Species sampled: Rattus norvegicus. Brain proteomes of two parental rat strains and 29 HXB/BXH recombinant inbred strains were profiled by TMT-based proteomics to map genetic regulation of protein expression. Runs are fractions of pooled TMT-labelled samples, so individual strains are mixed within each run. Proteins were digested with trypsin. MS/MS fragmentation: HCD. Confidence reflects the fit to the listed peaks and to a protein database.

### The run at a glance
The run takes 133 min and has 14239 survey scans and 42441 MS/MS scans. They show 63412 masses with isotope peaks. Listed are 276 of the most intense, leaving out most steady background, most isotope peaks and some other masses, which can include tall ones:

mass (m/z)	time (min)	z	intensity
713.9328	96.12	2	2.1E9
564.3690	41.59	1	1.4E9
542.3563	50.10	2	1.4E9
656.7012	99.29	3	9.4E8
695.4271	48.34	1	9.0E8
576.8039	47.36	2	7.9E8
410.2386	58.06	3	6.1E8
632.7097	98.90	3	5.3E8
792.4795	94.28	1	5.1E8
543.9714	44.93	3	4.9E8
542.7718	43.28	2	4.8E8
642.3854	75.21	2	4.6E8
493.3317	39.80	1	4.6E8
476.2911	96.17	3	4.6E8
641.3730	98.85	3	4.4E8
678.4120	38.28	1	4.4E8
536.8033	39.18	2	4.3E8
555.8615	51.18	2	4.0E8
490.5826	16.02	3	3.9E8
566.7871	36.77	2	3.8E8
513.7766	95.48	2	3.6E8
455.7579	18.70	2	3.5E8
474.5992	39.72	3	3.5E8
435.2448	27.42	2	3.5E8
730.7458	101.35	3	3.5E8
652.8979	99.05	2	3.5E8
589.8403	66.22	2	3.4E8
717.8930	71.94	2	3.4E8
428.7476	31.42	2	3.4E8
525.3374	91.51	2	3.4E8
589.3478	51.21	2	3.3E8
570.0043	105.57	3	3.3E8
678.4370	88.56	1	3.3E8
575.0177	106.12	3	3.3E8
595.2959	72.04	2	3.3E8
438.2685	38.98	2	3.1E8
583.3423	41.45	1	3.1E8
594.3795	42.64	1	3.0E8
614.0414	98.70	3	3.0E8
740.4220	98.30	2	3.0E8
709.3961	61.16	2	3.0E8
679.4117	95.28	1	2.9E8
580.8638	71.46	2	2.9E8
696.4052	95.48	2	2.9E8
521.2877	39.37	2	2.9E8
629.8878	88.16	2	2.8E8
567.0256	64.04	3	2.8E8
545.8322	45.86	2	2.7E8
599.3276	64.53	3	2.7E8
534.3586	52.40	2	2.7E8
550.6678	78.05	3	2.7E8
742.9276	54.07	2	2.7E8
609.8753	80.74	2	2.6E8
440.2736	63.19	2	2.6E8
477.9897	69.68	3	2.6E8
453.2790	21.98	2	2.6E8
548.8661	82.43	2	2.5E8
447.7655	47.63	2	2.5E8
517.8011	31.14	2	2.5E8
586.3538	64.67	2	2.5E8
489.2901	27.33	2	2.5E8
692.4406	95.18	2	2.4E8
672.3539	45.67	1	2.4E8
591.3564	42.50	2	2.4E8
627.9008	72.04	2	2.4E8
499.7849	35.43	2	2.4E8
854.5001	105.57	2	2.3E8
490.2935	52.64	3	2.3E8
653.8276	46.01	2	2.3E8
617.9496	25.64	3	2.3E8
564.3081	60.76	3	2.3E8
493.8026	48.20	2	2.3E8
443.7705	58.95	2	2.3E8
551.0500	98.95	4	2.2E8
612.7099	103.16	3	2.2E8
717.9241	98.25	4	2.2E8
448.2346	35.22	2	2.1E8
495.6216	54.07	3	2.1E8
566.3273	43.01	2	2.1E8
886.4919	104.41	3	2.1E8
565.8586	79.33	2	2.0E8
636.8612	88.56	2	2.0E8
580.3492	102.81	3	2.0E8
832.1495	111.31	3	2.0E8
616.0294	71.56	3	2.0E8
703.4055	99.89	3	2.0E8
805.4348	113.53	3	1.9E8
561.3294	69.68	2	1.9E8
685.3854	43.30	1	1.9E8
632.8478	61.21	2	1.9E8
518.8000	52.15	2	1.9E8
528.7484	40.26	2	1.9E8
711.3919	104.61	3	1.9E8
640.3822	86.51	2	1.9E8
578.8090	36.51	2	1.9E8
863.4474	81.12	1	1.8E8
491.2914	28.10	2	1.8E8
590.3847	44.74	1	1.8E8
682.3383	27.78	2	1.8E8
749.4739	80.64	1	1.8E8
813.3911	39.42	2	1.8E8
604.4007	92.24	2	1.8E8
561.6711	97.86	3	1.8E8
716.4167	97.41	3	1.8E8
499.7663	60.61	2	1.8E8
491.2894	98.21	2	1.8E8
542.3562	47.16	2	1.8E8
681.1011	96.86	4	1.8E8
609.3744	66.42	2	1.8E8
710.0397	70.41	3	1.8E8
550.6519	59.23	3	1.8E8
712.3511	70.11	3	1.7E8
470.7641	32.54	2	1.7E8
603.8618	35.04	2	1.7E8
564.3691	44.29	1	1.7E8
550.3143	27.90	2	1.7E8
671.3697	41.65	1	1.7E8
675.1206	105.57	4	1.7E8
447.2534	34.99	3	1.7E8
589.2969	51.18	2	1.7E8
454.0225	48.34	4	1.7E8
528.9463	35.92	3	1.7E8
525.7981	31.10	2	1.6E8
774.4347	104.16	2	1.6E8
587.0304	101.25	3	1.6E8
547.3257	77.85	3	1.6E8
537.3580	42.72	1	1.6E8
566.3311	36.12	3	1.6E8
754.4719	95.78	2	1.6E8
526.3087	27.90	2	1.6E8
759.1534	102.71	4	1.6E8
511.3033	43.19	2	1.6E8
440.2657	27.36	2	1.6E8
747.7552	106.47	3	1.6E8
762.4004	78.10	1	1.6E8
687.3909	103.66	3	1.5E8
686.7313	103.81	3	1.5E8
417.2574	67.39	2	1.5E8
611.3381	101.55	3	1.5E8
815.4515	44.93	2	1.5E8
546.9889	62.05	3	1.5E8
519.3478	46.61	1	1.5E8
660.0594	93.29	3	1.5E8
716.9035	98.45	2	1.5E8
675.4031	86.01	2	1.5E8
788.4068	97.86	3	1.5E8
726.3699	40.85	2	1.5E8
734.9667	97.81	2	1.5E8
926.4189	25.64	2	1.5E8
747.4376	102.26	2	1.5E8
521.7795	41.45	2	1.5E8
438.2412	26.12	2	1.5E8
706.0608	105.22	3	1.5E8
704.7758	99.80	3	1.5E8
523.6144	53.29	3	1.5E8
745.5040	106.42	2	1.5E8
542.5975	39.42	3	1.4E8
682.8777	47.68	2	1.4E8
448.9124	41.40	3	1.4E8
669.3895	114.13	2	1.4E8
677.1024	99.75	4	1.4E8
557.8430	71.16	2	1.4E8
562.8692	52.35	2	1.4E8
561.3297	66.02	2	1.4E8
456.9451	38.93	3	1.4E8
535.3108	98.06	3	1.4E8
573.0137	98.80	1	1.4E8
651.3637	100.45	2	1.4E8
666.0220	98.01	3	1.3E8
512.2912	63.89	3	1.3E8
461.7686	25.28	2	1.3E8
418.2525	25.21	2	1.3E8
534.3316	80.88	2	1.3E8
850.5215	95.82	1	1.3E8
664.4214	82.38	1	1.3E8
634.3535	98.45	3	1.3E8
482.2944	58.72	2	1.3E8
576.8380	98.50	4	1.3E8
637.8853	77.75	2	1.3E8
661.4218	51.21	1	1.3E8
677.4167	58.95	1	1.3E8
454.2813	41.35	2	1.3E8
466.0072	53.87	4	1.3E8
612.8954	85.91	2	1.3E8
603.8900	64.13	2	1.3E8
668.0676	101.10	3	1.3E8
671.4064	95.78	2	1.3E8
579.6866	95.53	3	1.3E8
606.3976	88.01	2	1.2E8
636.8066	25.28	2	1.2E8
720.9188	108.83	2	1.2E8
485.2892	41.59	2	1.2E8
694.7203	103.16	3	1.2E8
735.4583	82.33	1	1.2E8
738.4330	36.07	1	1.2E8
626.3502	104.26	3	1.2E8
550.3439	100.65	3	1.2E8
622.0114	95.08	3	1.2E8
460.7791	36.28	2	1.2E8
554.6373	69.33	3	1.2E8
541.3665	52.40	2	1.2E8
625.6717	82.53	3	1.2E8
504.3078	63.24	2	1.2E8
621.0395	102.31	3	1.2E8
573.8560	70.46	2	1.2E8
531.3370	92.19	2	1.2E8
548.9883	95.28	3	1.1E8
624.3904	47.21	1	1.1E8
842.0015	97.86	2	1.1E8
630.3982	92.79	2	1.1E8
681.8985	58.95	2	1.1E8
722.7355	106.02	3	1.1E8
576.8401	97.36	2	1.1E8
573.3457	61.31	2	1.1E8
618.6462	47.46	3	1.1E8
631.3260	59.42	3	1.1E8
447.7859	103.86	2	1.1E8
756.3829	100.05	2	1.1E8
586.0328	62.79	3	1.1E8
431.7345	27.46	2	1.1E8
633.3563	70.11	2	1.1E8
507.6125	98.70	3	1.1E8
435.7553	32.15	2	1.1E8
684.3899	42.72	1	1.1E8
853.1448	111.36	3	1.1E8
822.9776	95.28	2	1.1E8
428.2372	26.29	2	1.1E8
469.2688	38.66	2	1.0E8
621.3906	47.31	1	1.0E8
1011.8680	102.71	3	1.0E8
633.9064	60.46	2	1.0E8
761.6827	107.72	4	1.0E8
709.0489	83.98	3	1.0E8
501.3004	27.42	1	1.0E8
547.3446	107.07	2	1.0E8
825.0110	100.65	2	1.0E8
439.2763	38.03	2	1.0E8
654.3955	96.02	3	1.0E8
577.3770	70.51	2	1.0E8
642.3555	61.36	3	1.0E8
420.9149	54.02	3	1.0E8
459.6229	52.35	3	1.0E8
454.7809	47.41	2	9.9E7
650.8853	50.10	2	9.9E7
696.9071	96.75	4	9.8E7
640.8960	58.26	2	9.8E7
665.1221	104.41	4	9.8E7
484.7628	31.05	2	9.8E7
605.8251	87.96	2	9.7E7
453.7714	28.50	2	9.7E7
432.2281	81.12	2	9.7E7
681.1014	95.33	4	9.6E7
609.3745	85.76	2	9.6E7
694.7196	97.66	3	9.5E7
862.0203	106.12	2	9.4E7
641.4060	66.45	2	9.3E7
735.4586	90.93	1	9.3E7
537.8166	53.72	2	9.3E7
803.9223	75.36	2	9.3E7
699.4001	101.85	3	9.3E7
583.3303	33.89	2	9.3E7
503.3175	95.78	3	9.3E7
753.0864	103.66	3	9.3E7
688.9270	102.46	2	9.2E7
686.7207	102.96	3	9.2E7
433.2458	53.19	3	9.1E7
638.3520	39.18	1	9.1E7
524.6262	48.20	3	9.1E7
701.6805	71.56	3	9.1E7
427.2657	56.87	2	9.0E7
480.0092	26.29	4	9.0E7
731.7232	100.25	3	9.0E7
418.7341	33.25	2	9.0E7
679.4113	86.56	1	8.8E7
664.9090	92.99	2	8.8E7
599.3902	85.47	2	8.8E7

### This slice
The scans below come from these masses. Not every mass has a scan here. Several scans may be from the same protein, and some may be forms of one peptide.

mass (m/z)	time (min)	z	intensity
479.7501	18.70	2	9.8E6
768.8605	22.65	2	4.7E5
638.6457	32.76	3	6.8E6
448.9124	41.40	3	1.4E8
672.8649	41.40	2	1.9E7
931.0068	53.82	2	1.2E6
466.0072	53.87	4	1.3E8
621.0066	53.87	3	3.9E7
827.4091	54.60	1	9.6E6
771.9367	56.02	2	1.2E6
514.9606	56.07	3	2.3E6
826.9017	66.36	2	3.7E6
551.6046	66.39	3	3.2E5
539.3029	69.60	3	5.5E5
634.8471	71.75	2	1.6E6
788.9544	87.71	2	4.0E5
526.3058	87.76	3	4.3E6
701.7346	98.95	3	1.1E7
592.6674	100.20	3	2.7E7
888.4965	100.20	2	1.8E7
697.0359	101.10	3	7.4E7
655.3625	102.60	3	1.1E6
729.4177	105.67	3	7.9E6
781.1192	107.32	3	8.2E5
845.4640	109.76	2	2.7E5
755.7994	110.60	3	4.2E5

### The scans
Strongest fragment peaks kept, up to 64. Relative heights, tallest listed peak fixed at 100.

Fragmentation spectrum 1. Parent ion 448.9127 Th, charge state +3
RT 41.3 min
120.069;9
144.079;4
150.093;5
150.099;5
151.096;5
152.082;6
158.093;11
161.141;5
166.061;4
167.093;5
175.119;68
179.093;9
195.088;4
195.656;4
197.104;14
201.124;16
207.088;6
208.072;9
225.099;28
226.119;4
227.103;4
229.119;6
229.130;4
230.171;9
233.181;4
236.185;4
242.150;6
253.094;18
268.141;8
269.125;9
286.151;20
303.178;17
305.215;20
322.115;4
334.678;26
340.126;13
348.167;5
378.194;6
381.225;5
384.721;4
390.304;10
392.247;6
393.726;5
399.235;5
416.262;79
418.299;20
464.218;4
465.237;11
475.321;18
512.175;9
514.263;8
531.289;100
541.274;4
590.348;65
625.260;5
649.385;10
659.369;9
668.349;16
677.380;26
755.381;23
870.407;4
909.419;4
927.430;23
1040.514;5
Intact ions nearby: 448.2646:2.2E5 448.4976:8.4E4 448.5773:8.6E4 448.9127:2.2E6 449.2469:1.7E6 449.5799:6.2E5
Fragment assignments: 158.09 is y1-17, 175.12 is y1, 197.10 is int SH-28, 201.12 is int DL-28, 207.09 is int SH-18, 225.10 is int SH, 229.12 is int DL, 242.15 is int LQ, 253.09 is int HD, 286.15 is y2-17, 303.18 is y2, 305.22 is cleaved tag, 322.12 is int DSH-18, 334.68 is y5(2+), 340.13 is int DSH, 378.19 is y6(2+), 390.30 is a1, 399.24 is y3-17, 416.26 is y3, 418.30 is b1, 464.22 is y8(2+), 465.24 is b6(2+), 475.32 is b2, 514.26 is y4-17, 531.29 is y4, 590.35 is b3, 649.39 is a4, 659.37 is b4-18, 668.35 is y5, 677.38 is b4, 755.38 is y6, 870.41 is y7, 909.42 is y8-18, 927.43 is y8
Match: (tmtpro)-LGDSHDLQR, almost certain, 99%
Protein: Spectrin alpha chain, non-erythrocytic 1 (Sptan1, P16086)

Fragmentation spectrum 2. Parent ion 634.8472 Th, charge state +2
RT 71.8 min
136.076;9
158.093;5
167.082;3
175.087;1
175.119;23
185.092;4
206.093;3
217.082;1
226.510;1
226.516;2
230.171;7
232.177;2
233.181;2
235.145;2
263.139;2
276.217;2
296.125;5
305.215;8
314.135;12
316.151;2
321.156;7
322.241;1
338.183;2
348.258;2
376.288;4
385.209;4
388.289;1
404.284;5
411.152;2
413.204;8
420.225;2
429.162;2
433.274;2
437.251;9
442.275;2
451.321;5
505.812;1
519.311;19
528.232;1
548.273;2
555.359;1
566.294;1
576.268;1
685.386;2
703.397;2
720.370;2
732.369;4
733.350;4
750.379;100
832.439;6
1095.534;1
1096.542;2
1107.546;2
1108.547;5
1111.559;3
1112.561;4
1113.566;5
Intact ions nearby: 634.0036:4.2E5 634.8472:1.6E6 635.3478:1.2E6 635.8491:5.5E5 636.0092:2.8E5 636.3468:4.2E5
Fragment assignments: 136.08 is imm(Y), 158.09 is y1-17, 167.08 is int PS-18, 175.12 is y1, 185.09 is int PS, 217.08 is int SE, 235.15 is int VY-28, 263.14 is int VY, 296.13 is int PSE-18, 305.22 is cleaved tag, 314.14 is int PSE, 316.15 is int SEV, 321.16 is y2-17, 338.18 is y2, 376.29 is a1, 404.28 is b1, 413.20 is int PSEV, 420.23 is y3-17, 429.16 is int DPSE, 437.25 is y3, 519.31 is b2, 566.29 is y4, 576.27 is int PSEVY, 685.39 is b4-18, 703.40 is b4, 732.37 is y6-18, 733.35 is y6-17, 750.38 is y6, 832.44 is b5
Match: (tmtpro)-VDPSEVYR, almost certain, 99%
Protein: ATP-binding cassette sub-family A member 2 (Abca2, Q9ESR9)

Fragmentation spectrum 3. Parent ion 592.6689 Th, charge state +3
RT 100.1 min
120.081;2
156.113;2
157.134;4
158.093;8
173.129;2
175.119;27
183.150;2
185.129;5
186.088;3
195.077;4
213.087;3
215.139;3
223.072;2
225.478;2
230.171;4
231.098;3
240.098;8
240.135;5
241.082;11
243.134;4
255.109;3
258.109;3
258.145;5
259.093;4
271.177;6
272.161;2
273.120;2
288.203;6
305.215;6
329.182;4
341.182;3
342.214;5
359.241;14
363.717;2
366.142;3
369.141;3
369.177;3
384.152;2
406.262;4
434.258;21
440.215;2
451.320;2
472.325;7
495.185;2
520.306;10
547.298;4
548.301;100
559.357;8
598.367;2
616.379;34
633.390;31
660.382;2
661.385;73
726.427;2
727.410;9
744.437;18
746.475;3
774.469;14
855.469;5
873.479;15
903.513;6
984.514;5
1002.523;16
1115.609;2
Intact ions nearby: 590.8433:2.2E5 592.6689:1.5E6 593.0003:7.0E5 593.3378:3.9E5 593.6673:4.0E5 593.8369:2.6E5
Fragment assignments: 157.13 is int IA-28, 158.09 is y1-17, 175.12 is y1, 185.13 is int IA, 186.09 is int QG, 215.14 is int LE-28, 231.10 is int EE-28, 240.10 is int EQ-18, 240.14 is int GSI-18, 241.08 is int EE-18, 243.13 is int LE, 255.11 is int QGS-18, 258.11 is int EQ, 258.15 is int GSI, 259.09 is int EE, 271.18 is y2-17, 272.16 is int SIA, 273.12 is int QGS, 288.20 is y2, 305.22 is cleaved tag, 329.18 is int GSIA, 342.21 is y3-17, 359.24 is y3, 363.72 is y7-18(2+), 406.26 is a1, 434.26 is b1, 472.33 is y4, 520.31 is a2, 548.30 is b2, 559.36 is y5, 598.37 is y6-18, 616.38 is y6, 633.39 is a3, 661.39 is b3, 726.43 is y7-18, 727.41 is y7-17, 744.44 is y7, 746.48 is a4, 774.47 is b4, 855.47 is y8-18, 873.48 is y8, 903.51 is b5, 984.51 is y9-18, 1002.52 is y9, 1115.61 is y10
Match: (tmtpro)-ENLLEEQGSIALR, almost certain, 99%
Protein: Spectrin alpha chain, non-erythrocytic 1 (Sptan1, P16086)

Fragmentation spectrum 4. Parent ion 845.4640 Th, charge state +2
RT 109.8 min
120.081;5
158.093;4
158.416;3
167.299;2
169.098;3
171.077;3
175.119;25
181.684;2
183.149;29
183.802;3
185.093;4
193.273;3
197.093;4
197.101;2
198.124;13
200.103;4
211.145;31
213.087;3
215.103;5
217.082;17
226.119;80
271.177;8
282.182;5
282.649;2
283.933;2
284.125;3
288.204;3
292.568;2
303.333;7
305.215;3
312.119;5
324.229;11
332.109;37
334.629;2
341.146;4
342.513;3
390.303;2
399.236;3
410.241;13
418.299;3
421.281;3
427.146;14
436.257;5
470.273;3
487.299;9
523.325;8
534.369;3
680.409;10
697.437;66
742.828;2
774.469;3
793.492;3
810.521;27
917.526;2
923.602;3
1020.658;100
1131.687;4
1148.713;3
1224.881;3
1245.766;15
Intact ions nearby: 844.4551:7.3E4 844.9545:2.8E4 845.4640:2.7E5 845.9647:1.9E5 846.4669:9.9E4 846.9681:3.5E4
Fragment assignments: 158.09 is y1-17, 175.12 is y1, 183.15 is int PI-28, 185.09 is int DP-28, 197.09 is b2-18, 198.12 is int PQ-28, 200.10 is int AQ, 211.15 is int PI, 213.09 is int DP, 215.10 is b2, 217.08 is int TD, 226.12 is int PQ, 271.18 is y2-17, 282.18 is int PIA, 288.20 is y2, 312.12 is b3-18, 324.23 is int PIL, 332.11 is int TDD, 341.15 is int DPQ, 399.24 is y3-17, 410.24 is int PIAQ, 421.28 is int PILP, 427.15 is b4-18, 436.26 is int PQPI, 470.27 is y4-17, 487.30 is y4, 523.33 is int PIAQL, 534.37 is int PILPI, 680.41 is y6-17, 697.44 is y6, 793.49 is y7-17, 810.52 is y7, 923.60 is y8, 1020.66 is y9, 1131.69 is y10-17, 1148.71 is y10, 1245.77 is y11
Match: (ac)-ATDDPQPILPIAQLR, almost certain, 99%
Protein: Sprouty RTK signaling antagonist 3 (Spry3, B5DF90)

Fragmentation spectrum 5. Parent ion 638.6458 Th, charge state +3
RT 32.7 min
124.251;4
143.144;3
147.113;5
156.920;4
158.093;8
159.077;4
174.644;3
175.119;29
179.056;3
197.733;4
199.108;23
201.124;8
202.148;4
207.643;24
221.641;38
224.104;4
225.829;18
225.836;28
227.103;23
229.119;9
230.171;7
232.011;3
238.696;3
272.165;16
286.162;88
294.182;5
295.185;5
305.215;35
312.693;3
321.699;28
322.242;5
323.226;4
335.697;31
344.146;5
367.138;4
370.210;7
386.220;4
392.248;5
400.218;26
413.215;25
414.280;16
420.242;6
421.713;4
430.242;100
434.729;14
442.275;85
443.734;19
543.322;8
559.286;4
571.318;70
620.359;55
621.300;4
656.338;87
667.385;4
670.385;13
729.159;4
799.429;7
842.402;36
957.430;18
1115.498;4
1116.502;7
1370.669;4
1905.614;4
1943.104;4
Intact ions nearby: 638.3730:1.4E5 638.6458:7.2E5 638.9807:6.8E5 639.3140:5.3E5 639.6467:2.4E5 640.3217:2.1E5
Fragment assignments: 158.09 is y1-17, 159.08 is int SA, 175.12 is y1, 199.11 is int EP-28, 201.12 is int EV-28, 221.64 is b1(2+), 227.10 is int EP, 229.12 is int EV, 286.16 is b2(2+), 305.22 is cleaved tag, 335.70 is b3(2+), 400.22 is b4(2+), 413.22 is y4-17, 414.28 is a1, 430.24 is y4, 434.73 is b5-18(2+), 442.28 is b1, 443.73 is b5(2+), 543.32 is a2, 559.29 is y5, 571.32 is b2, 656.34 is y6, 670.39 is b3, 799.43 is b4, 842.40 is y8, 957.43 is y9, 1115.50 is y11
Match: (tmtpro)-HEVESADGEPEPASR, almost certain, 99%
Protein: Neurotensin receptor type 2 (Ntsr2, Q63384)

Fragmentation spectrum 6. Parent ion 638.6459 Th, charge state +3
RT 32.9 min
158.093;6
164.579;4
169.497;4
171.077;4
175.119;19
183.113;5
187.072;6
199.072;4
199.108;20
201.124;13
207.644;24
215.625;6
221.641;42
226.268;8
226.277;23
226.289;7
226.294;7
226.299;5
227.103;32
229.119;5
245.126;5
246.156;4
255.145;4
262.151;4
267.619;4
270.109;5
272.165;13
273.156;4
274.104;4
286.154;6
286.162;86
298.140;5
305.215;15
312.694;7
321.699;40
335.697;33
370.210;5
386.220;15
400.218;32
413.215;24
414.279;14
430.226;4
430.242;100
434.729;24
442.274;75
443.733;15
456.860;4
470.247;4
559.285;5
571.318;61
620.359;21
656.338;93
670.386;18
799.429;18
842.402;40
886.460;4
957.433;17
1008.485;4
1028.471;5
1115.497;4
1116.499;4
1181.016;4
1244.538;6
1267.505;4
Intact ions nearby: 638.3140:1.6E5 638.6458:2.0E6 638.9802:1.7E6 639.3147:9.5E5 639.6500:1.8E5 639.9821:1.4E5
The same precursor as scan 5 and at about the same time. Recurring here: scan 5's b5(2+), y1, y4, y5, y6, y8, y9 and y11.
Fragment assignments: 158.09 is y1-17, 175.12 is y1, 187.07 is int AD, 199.11 is int EP-28, 201.12 is int EV-28, 215.63 is y4(2+), 221.64 is b1(2+), 227.10 is int EP, 229.12 is int EV, 245.13 is y2-17, 262.15 is y2, 274.10 is int SAD, 286.16 is b2(2+), 298.14 is int EPA, 305.22 is cleaved tag, 335.70 is b3(2+), 400.22 is b4(2+), 413.22 is y4-17, 414.28 is a1, 430.24 is y4, 434.73 is b5-18(2+), 442.27 is b1, 443.73 is b5(2+), 470.25 is b6-18(2+), 559.29 is y5, 571.32 is b2, 656.34 is y6, 670.39 is b3, 799.43 is b4, 842.40 is y8, 886.46 is b5, 957.43 is y9, 1028.47 is y10, 1115.50 is y11, 1116.50 is y11 iso1, 1244.54 is y12
Match: (tmtpro)-HEVESADGEPEPASR, almost certain, 99%
Protein: Neurotensin receptor type 2 (Ntsr2, Q63384)

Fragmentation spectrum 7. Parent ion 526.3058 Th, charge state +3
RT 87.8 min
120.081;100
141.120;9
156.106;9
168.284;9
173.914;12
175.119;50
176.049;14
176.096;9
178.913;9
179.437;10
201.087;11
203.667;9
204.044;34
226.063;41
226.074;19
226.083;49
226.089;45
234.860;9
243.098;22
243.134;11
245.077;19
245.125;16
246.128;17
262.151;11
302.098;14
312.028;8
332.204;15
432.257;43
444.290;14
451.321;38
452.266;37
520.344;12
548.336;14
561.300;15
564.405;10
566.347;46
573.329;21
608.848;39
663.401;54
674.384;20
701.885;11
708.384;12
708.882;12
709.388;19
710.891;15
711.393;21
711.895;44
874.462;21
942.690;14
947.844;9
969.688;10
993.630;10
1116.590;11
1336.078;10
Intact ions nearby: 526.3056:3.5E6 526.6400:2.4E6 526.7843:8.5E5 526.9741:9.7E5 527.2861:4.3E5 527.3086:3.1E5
Fragment assignments: 175.12 is y1, 245.13 is y2-17, 262.15 is y2, 432.26 is y4, 452.27 is b5(2+), 561.30 is y5, 573.33 is b7(2+), 608.85 is b8(2+), 674.38 is y6, 874.46 is y8, 1116.59 is y10
Match: (tmtpro)-RLEAELEAVSR, almost certain, 99%
Protein: CAP-Gly domain-containing linker protein 2 (Clip2, O55156)

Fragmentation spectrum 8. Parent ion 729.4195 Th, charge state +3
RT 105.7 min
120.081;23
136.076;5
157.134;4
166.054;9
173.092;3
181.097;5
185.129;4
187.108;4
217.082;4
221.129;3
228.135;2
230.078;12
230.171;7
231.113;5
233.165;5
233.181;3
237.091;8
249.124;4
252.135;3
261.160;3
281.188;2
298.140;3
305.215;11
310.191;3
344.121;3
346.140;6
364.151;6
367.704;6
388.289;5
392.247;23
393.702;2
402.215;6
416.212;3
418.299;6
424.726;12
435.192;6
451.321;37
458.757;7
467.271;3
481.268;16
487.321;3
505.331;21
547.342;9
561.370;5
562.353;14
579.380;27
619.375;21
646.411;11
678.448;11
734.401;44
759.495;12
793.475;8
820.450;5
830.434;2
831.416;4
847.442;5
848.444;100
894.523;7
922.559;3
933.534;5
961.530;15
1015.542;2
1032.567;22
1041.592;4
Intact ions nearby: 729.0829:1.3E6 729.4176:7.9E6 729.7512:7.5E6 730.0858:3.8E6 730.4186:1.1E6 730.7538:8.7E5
Fragment assignments: 120.08 is imm(F), 157.13 is int IA-28, 185.13 is int IA, 217.08 is int TD, 221.13 is int FT-28, 228.14 is int IN, 230.08 is int ND, 231.11 is int FT-18, 233.17 is int IF-28, 249.12 is int FT, 261.16 is int IF, 305.22 is cleaved tag, 344.12 is int NDN, 346.14 is int FTD-18, 364.15 is int FTD, 392.25 is b1, 451.32 is y1, 487.32 is b2-18, 505.33 is b2, 561.37 is y2-18, 562.35 is y2-17, 579.38 is y2, 619.38 is b3, 678.45 is y3, 734.40 is b4, 793.48 is y4, 820.45 is a5, 830.43 is b5-18, 831.42 is b5-17, 848.44 is b5, 894.52 is y5, 933.53 is a6, 961.53 is b6, 1015.54 is b7-17, 1032.57 is b7, 1041.59 is y6
Match: (tmtpro)-SINDNIAIFTDVQK(tmtpro), almost certain, 99%
Protein: Cytoskeleton-associated protein 4 (Ckap4, D3ZH41)

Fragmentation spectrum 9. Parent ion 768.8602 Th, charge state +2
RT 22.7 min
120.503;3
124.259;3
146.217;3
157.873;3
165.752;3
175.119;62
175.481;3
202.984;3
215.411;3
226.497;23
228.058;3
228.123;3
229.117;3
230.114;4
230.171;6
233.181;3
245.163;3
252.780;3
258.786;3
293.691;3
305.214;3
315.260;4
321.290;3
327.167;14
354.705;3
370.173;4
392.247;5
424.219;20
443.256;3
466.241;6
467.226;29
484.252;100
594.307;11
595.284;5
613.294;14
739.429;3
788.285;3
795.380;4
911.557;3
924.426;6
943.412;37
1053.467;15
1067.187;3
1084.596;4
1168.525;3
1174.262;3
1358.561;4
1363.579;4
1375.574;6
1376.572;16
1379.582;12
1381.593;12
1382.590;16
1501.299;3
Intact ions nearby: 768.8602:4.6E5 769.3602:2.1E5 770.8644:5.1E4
Fragment assignments: 175.12 is y1, 305.21 is cleaved tag, 370.17 is y3-17, 392.25 is b1, 466.24 is y4-18, 467.23 is y4-17, 484.25 is y4, 594.31 is b3, 595.28 is y5-18, 613.29 is y5, 795.38 is b6, 924.43 is b7, 943.41 is y9, 1053.47 is b8
Match: (tmtpro)-SSDGGSEEPPDR, almost certain, 99%
Protein: Protein TANC2 (Tanc2, F1LTE0)

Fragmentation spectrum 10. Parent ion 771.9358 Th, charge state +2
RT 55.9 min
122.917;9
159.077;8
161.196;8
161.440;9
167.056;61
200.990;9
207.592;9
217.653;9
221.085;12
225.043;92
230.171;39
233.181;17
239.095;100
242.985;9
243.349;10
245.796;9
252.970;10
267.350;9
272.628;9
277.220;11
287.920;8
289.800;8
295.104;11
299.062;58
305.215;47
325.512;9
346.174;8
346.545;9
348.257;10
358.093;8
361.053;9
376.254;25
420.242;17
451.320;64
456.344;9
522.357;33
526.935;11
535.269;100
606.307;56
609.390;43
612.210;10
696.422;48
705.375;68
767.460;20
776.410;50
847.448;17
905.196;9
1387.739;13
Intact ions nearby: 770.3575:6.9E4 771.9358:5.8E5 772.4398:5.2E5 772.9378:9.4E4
Fragment assignments: 159.08 is int AS, 305.22 is cleaved tag, 420.24 is b1, 451.32 is y1, 522.36 is y2, 535.27 is b2, 606.31 is b3, 609.39 is y3, 696.42 is y4, 705.38 is b4, 767.46 is y5, 776.41 is b5, 847.45 is b6
Match: (tmtpro)-DDAVAASSAK(tmtpro), almost certain, 99%
Protein: Protein diaphanous homolog 1 (Diaph1, F1M775)

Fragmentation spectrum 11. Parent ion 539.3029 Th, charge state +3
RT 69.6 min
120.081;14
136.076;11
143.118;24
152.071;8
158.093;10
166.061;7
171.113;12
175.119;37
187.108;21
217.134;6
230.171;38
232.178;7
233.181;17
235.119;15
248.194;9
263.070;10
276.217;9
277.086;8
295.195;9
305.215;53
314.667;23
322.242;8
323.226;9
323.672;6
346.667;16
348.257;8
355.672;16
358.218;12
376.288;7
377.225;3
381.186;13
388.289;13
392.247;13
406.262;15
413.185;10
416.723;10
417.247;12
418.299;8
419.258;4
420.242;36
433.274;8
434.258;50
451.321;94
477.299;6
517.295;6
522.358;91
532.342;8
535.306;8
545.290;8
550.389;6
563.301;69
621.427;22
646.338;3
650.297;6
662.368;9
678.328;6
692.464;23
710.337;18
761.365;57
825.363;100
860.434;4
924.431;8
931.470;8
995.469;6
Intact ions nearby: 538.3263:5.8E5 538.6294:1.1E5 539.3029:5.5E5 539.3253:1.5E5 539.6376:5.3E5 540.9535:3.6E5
Fragment assignments: 143.12 is int VA-28, 171.11 is int VA, 263.07 is int M(ox)D, 277.09 is int EM(ox), 305.22 is cleaved tag, 406.26 is a1, 434.26 is b1, 451.32 is y1, 522.36 is y2, 535.31 is a2, 545.29 is b2-18, 563.30 is b2, 621.43 is y3, 646.34 is b3-64, 692.46 is y4, 710.34 is b3, 761.37 is b4-64, 825.36 is b4, 860.43 is b5-64, 924.43 is b5, 931.47 is b6-64, 995.47 is b6
Match: (tmtpro)-EEM(ox)DVAVAK(tmtpro), almost certain, 99%
Protein: Bifunctional coenzyme A synthase (Coasy, Q5XIA5)

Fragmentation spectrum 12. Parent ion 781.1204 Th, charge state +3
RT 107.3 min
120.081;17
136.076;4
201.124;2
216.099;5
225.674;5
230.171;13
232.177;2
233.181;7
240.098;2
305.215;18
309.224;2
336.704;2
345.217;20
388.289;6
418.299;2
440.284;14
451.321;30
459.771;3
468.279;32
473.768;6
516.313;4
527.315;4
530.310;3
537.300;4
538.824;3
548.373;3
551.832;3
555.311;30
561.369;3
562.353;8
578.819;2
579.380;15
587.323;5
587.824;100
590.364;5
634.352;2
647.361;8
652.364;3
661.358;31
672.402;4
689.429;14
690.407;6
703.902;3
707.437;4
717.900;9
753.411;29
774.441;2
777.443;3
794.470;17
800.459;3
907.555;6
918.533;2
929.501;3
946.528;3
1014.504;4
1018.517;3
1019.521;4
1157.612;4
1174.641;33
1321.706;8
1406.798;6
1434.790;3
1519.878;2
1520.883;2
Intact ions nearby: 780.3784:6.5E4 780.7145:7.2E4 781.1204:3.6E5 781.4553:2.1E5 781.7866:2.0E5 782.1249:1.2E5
Fragment assignments: 120.08 is imm(F), 201.12 is int LS, 216.10 is int SQ, 305.22 is cleaved tag, 336.70 is b3-17(2+), 345.22 is b3(2+), 451.32 is y1, 473.77 is b5(2+), 530.31 is b6(2+), 561.37 is y2-18, 562.35 is y2-17, 578.82 is b7-18(2+), 579.38 is y2, 587.82 is b7(2+), 661.36 is b8(2+), 672.40 is b3-17, 689.43 is b3, 690.41 is y3-17, 707.44 is y3, 717.90 is b9(2+), 774.44 is b10(2+), 777.44 is y4-17, 794.47 is y4, 800.46 is b4-17, 907.56 is y5, 918.53 is a5, 929.50 is b5-17, 946.53 is b5, 1157.61 is b7-17, 1174.64 is b7, 1321.71 is b8, 1406.80 is a9, 1434.79 is b9
Match: (tmtpro)-RLDQELDFILSQQK(tmtpro), almost certain, 99%
Protein: Nuclear pore glycoprotein p62 (Nup62, P17955)

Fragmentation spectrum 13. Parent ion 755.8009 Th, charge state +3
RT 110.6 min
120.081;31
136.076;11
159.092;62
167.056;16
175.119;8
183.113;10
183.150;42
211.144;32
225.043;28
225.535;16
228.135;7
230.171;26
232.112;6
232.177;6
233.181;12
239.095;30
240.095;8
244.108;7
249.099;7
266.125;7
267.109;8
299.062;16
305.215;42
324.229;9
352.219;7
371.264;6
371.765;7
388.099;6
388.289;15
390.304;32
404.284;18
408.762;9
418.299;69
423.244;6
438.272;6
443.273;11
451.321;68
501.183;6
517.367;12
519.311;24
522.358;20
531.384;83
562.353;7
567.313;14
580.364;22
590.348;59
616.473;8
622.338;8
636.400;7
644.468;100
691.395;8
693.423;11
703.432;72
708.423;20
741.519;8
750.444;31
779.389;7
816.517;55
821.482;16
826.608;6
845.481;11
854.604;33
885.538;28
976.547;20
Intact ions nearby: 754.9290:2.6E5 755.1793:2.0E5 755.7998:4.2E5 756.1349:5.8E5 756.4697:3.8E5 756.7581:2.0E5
Fragment assignments: 305.22 is cleaved tag, 324.23 is int LLP, 390.30 is a1, 418.30 is b1, 423.24 is y4(2+), 438.27 is int PILN, 451.32 is y1, 531.38 is b2, 562.35 is y2-18, 567.31 is int PILNE, 580.36 is y2, 616.47 is a3, 644.47 is b3, 691.40 is y3-17, 708.42 is y3, 741.52 is b4, 826.61 is a5, 845.48 is y4, 854.60 is b5
Match: (tmtpro)-ILLPLPILNEHQEK(tmtpro), almost certain, 99%
Protein: XIAP associated factor 1 (Xaf1, A0ABK0M5E1)
Likely co-fragmented peptide: (tmtpro)-VDAILC(cam)VAGGWAGGNAK(tmtpro)/3 at m/z 756.42, with 519.31 is b2, 522.36 is y2, 590.35 is b3, 636.40 is y3, 693.42 is y4, 703.43 is b4, 750.44 is y5, 816.52 is b5, 821.48 is y6, 976.55 is b6

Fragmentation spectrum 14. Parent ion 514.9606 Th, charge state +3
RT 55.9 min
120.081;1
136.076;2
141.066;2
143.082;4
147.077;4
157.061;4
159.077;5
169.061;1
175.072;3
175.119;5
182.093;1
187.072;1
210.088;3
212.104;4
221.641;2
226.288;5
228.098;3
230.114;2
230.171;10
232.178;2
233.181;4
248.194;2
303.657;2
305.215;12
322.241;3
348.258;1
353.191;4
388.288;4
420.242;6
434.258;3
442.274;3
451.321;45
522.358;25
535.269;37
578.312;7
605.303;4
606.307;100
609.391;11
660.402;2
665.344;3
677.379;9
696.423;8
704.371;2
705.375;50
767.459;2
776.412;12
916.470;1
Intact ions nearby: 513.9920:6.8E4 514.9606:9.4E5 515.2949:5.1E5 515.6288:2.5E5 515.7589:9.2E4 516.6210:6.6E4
The same neutral mass as scan 10, in a different charge state and at about the same time. Shared peaks include scan 10's b3, b4, b5, y1, y2, y3, y4 and y5.
Fragment assignments: 141.07 is int AS-18, 143.08 is int AA, 147.08 is int SS-28, 157.06 is int SS-18, 159.08 is int AS, 175.07 is int SS, 187.07 is int DA, 212.10 is int AAS-18, 230.11 is int AAS, 305.22 is cleaved tag, 420.24 is b1, 451.32 is y1, 522.36 is y2, 535.27 is b2, 578.31 is a3, 606.31 is b3, 609.39 is y3, 677.38 is a4, 696.42 is y4, 705.38 is b4, 767.46 is y5, 776.41 is b5, 916.47 is b7-18
Match: (tmtpro)-DDAVAASSAK(tmtpro), almost certain, 99%
Protein: Protein diaphanous homolog 1 (Diaph1, F1M775)

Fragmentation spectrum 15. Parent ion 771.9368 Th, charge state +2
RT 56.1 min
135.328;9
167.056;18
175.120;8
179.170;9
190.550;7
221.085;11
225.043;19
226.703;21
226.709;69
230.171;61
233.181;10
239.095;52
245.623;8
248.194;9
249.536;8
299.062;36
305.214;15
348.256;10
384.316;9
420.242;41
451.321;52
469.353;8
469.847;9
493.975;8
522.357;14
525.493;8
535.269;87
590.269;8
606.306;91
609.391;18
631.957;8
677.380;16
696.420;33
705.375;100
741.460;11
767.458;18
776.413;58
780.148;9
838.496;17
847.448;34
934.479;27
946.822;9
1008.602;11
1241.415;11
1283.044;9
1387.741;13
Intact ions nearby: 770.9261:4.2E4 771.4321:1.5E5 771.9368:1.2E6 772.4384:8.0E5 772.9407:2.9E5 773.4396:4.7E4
Same neutral mass as scan 14, in a different charge state and at about the same time. The peaks in common include scan 14's b3, b4, b5, y1, y2, y3, y4 and y5.
Fragment assignments: 305.21 is cleaved tag, 420.24 is b1, 451.32 is y1, 522.36 is y2, 535.27 is b2, 606.31 is b3, 609.39 is y3, 677.38 is a4, 696.42 is y4, 705.38 is b4, 767.46 is y5, 776.41 is b5, 838.50 is y6, 847.45 is b6, 934.48 is b7, 1008.60 is y8
Match: (tmtpro)-DDAVAASSAK(tmtpro), almost certain, 99%
Protein: Protein diaphanous homolog 1 (Diaph1, F1M775)

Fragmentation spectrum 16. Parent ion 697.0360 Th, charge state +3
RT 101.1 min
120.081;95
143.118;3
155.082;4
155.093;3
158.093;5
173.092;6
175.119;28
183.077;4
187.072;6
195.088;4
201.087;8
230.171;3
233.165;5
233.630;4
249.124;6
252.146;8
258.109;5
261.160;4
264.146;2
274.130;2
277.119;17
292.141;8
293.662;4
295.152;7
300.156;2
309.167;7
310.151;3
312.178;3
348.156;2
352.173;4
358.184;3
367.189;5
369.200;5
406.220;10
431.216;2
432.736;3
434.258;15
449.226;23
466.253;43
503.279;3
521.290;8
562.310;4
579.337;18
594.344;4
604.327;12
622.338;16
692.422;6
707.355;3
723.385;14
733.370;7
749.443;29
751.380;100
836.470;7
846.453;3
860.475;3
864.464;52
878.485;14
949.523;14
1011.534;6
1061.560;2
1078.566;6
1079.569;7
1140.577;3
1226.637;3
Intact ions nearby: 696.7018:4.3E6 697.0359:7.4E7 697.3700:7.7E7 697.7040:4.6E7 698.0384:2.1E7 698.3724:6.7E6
Fragment assignments: 120.08 is imm(F), 155.08 is int PG, 158.09 is y1-17, 173.09 is int EA-28, 175.12 is y1, 183.08 is int EA-18, 187.07 is int EG, 195.09 is int GH, 201.09 is int EA, 233.17 is int LF-28, 233.63 is y4(2+), 249.12 is int FE-28, 258.11 is int AEG, 261.16 is int LF, 277.12 is int FE, 292.14 is int PGH, 295.15 is y2-17, 300.16 is int EGI, 312.18 is y2, 348.16 is int FEA, 352.17 is y3-17, 369.20 is y3, 431.22 is int STEL, 434.26 is b1, 449.23 is y4-17, 466.25 is y4, 503.28 is b2-18, 521.29 is b2, 562.31 is y5-17, 579.34 is y5, 594.34 is a3, 604.33 is b3-18, 622.34 is b3, 692.42 is y6, 723.39 is a4, 733.37 is b4-18, 749.44 is y7, 751.38 is b4, 836.47 is a5, 846.45 is b5-18, 860.48 is y8-18, 864.46 is b5, 878.49 is y8, 949.52 is y9, 1011.53 is b6, 1078.57 is y10, 1079.57 is y10 iso1, 1140.58 is b7
Match: (tmtpro)-ESTELFEAEGILPGHR, almost certain, 99%
Protein: NADH:ubiquinone oxidoreductase subunit V3 (Ndufv3, G3V644)

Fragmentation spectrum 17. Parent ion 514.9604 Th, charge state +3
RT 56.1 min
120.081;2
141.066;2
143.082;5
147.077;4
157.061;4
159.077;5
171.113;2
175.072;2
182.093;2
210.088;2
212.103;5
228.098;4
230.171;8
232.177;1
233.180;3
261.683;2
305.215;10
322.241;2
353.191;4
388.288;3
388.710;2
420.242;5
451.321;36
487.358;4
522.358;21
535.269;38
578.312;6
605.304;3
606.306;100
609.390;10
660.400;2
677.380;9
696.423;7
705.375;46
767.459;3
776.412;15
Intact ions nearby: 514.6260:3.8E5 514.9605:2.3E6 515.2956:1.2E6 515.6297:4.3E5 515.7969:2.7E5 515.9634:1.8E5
The same neutral mass as scan 15, at another charge and at about the same time. The peaks in common include that scan's b3, b4, b5, y1, y2, y3, y4 and y5.
Fragment assignments: 141.07 is int AS-18, 143.08 is int AA, 147.08 is int SS-28, 157.06 is int SS-18, 159.08 is int AS, 171.11 is int AV, 175.07 is int SS, 261.68 is y2(2+), 305.22 is cleaved tag, 420.24 is b1, 451.32 is y1, 522.36 is y2, 535.27 is b2, 578.31 is a3, 606.31 is b3, 609.39 is y3, 677.38 is a4, 696.42 is y4, 705.38 is b4, 767.46 is y5, 776.41 is b5
Match: (tmtpro)-DDAVAASSAK(tmtpro), almost certain, 99%
Protein: Protein diaphanous homolog 1 (Diaph1, F1M775)

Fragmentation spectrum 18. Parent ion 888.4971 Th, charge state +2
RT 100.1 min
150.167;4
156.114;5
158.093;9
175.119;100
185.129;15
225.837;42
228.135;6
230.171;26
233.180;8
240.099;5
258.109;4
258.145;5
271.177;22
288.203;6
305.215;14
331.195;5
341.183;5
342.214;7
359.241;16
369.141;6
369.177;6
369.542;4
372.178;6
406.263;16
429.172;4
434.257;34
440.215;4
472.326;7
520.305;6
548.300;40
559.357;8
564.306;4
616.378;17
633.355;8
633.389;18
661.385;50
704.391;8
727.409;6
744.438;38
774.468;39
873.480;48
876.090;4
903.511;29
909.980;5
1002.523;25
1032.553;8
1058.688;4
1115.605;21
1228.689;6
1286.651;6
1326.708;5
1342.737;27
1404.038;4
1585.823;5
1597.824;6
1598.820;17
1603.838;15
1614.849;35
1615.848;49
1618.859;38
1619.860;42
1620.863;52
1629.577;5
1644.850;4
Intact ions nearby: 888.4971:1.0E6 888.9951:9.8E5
Same neutral mass as scan 3, at another charge and at about the same time. Recurring here: that scan's y3, y4, y5, y6, y7, y8, y9 and y10.
Fragment assignments: 158.09 is y1-17, 175.12 is y1, 185.13 is int IA, 228.14 is int NL, 240.10 is int EQ-18, 258.11 is int EQ, 258.15 is int GSI, 271.18 is y2-17, 288.20 is y2, 305.22 is cleaved tag, 342.21 is y3-17, 359.24 is y3, 372.18 is int LEE, 406.26 is a1, 434.26 is b1, 472.33 is y4, 520.31 is a2, 548.30 is b2, 559.36 is y5, 616.38 is y6, 633.39 is a3, 661.39 is b3, 727.41 is y7-17, 744.44 is y7, 774.47 is b4, 873.48 is y8, 903.51 is b5, 1002.52 is y9, 1032.55 is b6, 1115.61 is y10, 1228.69 is y11, 1286.65 is b9-18, 1342.74 is y12
Match: (tmtpro)-ENLLEEQGSIALR, almost certain, 99%
Protein: Spectrin alpha chain, non-erythrocytic 1 (Sptan1, P16086)

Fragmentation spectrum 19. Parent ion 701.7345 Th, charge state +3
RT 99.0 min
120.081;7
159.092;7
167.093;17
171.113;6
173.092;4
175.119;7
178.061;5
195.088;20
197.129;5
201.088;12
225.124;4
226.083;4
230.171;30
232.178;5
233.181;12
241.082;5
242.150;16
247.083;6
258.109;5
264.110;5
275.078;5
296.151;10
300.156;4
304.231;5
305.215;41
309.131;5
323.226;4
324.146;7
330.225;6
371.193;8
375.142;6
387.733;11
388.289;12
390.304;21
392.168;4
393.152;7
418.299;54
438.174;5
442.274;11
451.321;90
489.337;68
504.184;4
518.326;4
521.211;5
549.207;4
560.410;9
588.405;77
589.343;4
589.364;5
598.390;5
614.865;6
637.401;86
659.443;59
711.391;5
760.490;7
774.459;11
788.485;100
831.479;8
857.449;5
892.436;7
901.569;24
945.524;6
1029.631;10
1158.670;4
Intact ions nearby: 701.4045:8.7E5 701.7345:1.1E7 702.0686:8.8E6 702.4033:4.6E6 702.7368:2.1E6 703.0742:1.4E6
Fragment assignments: 159.09 is imm(W), 167.09 is int GH-28, 171.11 is int AV, 173.09 is int AE-28, 195.09 is int GH, 201.09 is int AE, 242.15 is int LQ, 258.11 is int QE, 296.15 is int HW-28, 300.16 is int VAE, 305.22 is cleaved tag, 309.13 is int NGH, 324.15 is int HW, 371.19 is int ELQ, 387.73 is y3(2+), 390.30 is a1, 418.30 is b1, 438.17 is int ENGH, 451.32 is y1, 489.34 is b2, 560.41 is a3, 588.41 is b3, 637.40 is y2, 659.44 is b4, 760.49 is a5, 774.46 is y3, 788.49 is b5, 831.48 is y4, 901.57 is b6, 945.52 is y5, 1029.63 is b7, 1158.67 is b8
Match: (tmtpro)-LAVAELQENGHWK(tmtpro), almost certain, 99%
Protein: RCG40012, isoform CRA_a (Pgm2l1, A6I6M0)

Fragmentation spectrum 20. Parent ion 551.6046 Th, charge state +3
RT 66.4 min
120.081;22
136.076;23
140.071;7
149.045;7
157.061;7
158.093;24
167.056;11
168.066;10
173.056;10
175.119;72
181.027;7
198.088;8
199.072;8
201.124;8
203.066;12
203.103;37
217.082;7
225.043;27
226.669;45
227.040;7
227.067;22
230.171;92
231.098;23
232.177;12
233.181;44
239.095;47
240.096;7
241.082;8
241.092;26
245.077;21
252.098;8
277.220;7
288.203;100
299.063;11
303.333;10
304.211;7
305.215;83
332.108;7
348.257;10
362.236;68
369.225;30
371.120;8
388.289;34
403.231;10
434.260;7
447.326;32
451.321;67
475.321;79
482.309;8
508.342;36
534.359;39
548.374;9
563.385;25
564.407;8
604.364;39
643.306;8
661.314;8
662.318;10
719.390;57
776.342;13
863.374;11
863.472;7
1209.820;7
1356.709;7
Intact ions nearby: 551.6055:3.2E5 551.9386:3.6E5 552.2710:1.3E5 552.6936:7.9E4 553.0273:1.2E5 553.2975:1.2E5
Fragment assignments: 158.09 is y1-17, 175.12 is y1, 288.20 is y2, 305.22 is cleaved tag, 332.11 is int SDE, 362.24 is b1, 403.23 is y3, 447.33 is a2, 475.32 is b2, 604.36 is b3, 643.31 is y5-18, 661.31 is y5, 719.39 is b4, 776.34 is y6, 863.37 is y7
Match: (tmtpro)-GIEDASDEEDLR, almost certain, 99%
Protein: Protein kinase C and casein kinase substrate in neurons 3 (Pacsin3, A0A8I6AS02)

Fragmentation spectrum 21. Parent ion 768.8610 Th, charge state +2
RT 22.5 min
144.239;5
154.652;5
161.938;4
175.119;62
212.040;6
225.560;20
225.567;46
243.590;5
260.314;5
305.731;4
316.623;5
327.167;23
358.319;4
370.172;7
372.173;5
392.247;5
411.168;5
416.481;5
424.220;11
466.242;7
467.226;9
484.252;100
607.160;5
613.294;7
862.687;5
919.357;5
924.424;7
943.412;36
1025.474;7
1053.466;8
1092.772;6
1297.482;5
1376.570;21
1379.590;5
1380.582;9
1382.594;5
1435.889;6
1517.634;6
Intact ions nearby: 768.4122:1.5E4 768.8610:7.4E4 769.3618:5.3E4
The same precursor as scan 9 and at about the same time. Recurring here: that scan's b1, b7, b8, y1, y4, y5 and y9.
Fragment assignments: 175.12 is y1, 370.17 is y3-17, 392.25 is b1, 466.24 is y4-18, 467.23 is y4-17, 484.25 is y4, 613.29 is y5, 924.42 is b7, 943.41 is y9, 1025.47 is a8, 1053.47 is b8
Match: (tmtpro)-SSDGGSEEPPDR, highly likely, 90%
Protein: Protein TANC2 (Tanc2, F1LTE0)

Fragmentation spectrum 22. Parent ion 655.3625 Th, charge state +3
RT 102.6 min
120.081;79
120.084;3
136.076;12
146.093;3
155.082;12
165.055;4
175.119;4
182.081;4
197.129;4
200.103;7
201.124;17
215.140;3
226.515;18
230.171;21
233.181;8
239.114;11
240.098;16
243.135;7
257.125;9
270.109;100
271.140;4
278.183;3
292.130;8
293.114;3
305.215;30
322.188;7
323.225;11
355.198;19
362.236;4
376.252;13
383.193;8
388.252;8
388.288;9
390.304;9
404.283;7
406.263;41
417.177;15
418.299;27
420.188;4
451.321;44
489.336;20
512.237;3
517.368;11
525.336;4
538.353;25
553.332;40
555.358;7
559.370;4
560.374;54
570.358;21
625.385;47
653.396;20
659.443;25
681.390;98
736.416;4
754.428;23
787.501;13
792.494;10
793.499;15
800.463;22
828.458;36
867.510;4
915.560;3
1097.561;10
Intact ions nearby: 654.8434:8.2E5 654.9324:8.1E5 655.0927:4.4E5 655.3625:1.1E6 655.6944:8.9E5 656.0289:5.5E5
Fragment assignments: 120.08 is imm(F), 155.08 is int PG, 215.14 is int IE-28, 243.14 is int IE, 270.11 is int PGD, 305.22 is cleaved tag, 383.19 is int PGDI, 406.26 is b1, 417.18 is int FPGD, 451.32 is y1, 512.24 is int PGDIE, 525.34 is a2, 538.35 is y2, 553.33 is b2, 625.39 is y3, 653.40 is a3, 681.39 is b3, 736.42 is y4-18, 754.43 is y4, 800.46 is a4, 828.46 is b4, 867.51 is y5, 1097.56 is b7
Match: (tmtpro)-TFQFPGDIESSK(tmtpro), almost certain, 99%
Protein: Solute carrier organic anion transporter family member 1A4 (Slco1a4, O35913)

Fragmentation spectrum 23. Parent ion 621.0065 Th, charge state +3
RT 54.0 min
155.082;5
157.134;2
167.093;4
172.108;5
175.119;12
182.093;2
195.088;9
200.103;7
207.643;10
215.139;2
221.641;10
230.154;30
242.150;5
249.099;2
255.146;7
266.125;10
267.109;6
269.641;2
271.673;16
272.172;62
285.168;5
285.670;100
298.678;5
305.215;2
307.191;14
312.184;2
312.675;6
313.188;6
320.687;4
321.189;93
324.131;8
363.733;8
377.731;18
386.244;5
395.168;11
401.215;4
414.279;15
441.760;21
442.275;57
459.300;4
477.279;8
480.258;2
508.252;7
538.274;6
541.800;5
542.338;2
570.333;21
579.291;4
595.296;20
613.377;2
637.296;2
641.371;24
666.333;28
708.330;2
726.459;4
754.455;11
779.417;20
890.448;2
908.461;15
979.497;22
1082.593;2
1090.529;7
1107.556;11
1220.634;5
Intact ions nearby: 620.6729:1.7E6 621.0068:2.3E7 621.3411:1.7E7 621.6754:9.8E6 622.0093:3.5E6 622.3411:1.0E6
Fragment assignments: 167.09 is int GH-28, 172.11 is int QA-28, 175.12 is y1, 195.09 is int GH, 200.10 is int QA, 221.64 is b1(2+), 242.15 is int LQ, 249.10 is int HE-18, 255.15 is y2-17, 266.13 is int AGH, 267.11 is int HE, 269.64 is y4(2+), 272.17 is y2, 285.67 is b2(2+), 305.22 is cleaved tag, 312.18 is b3-18(2+), 312.68 is b3-17(2+), 313.19 is int QAL, 321.19 is b3(2+), 324.13 is int GHE, 377.73 is b4(2+), 395.17 is int AGHE, 401.22 is y3, 414.28 is a1, 441.76 is b5(2+), 442.28 is b1, 477.28 is b6(2+), 538.27 is y4, 541.80 is b7(2+), 542.34 is a2, 570.33 is b2, 595.30 is y5, 613.38 is a3, 641.37 is b3, 666.33 is y6, 726.46 is a4, 754.46 is b4, 779.42 is y7, 890.45 is y8-18, 908.46 is y8, 979.50 is y9, 1082.59 is b7, 1090.53 is y10-17, 1107.56 is y10, 1220.63 is y11
Match: (tmtpro)-HQALQAEIAGHEPR, almost certain, 99%
Protein: Spectrin alpha chain, non-erythrocytic 1 (Sptan1, P16086)

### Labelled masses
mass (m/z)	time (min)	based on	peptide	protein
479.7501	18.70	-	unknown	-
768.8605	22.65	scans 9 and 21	(tmtpro)-SSDGGSEEPPDR	Tanc2
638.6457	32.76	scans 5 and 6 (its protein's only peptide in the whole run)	(tmtpro)-HEVESADGEPEPASR	Ntsr2 (rests on one peptide)
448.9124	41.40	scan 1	(tmtpro)-LGDSHDLQR	Sptan1
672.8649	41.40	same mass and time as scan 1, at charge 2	(tmtpro)-LGDSHDLQR	Sptan1
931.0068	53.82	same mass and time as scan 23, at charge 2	(tmtpro)-HQALQAEIAGHEPR	Sptan1
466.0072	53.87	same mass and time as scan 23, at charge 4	(tmtpro)-HQALQAEIAGHEPR	Sptan1
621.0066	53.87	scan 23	(tmtpro)-HQALQAEIAGHEPR	Sptan1
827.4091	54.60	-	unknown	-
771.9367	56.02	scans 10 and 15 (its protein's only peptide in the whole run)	(tmtpro)-DDAVAASSAK(tmtpro)	Diaph1 (rests on one peptide)
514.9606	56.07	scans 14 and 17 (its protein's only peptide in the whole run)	(tmtpro)-DDAVAASSAK(tmtpro)	Diaph1 (rests on one peptide)
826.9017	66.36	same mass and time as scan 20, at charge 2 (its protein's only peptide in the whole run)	(tmtpro)-GIEDASDEEDLR	Pacsin3 (rests on one peptide)
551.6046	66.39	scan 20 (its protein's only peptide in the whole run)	(tmtpro)-GIEDASDEEDLR	Pacsin3 (rests on one peptide)
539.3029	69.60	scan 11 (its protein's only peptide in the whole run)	(tmtpro)-EEM(ox)DVAVAK(tmtpro)	Coasy (rests on one peptide)
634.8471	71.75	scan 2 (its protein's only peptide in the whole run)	(tmtpro)-VDPSEVYR	Abca2 (rests on one peptide)
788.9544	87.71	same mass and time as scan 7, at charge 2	(tmtpro)-RLEAELEAVSR	Clip2
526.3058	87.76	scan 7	(tmtpro)-RLEAELEAVSR	Clip2
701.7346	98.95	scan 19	(tmtpro)-LAVAELQENGHWK(tmtpro)	Pgm2l1
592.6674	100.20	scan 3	(tmtpro)-ENLLEEQGSIALR	Sptan1
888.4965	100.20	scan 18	(tmtpro)-ENLLEEQGSIALR	Sptan1
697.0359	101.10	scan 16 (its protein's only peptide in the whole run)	(tmtpro)-ESTELFEAEGILPGHR	Ndufv3 (rests on one peptide)
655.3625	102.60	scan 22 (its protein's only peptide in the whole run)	(tmtpro)-TFQFPGDIESSK(tmtpro)	Slco1a4 (rests on one peptide)
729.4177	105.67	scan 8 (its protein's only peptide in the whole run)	(tmtpro)-SINDNIAIFTDVQK(tmtpro)	Ckap4 (rests on one peptide)
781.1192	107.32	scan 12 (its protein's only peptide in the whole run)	(tmtpro)-RLDQELDFILSQQK(tmtpro)	Nup62 (rests on one peptide)
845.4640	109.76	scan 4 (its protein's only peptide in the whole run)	(ac)-ATDDPQPILPIAQLR	Spry3 (rests on one peptide)
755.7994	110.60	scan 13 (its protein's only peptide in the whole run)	(tmtpro)-ILLPLPILNEHQEK(tmtpro)	Xaf1 (rests on one peptide)

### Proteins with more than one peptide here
- Scans 1, 3, 18 and 23: 3 peptides of Spectrin alpha chain, non-erythrocytic 1 (Sptan1, P16086). These scans cover residues 826-839, 1033-1045 and 1335-1343 of its 2472 residues.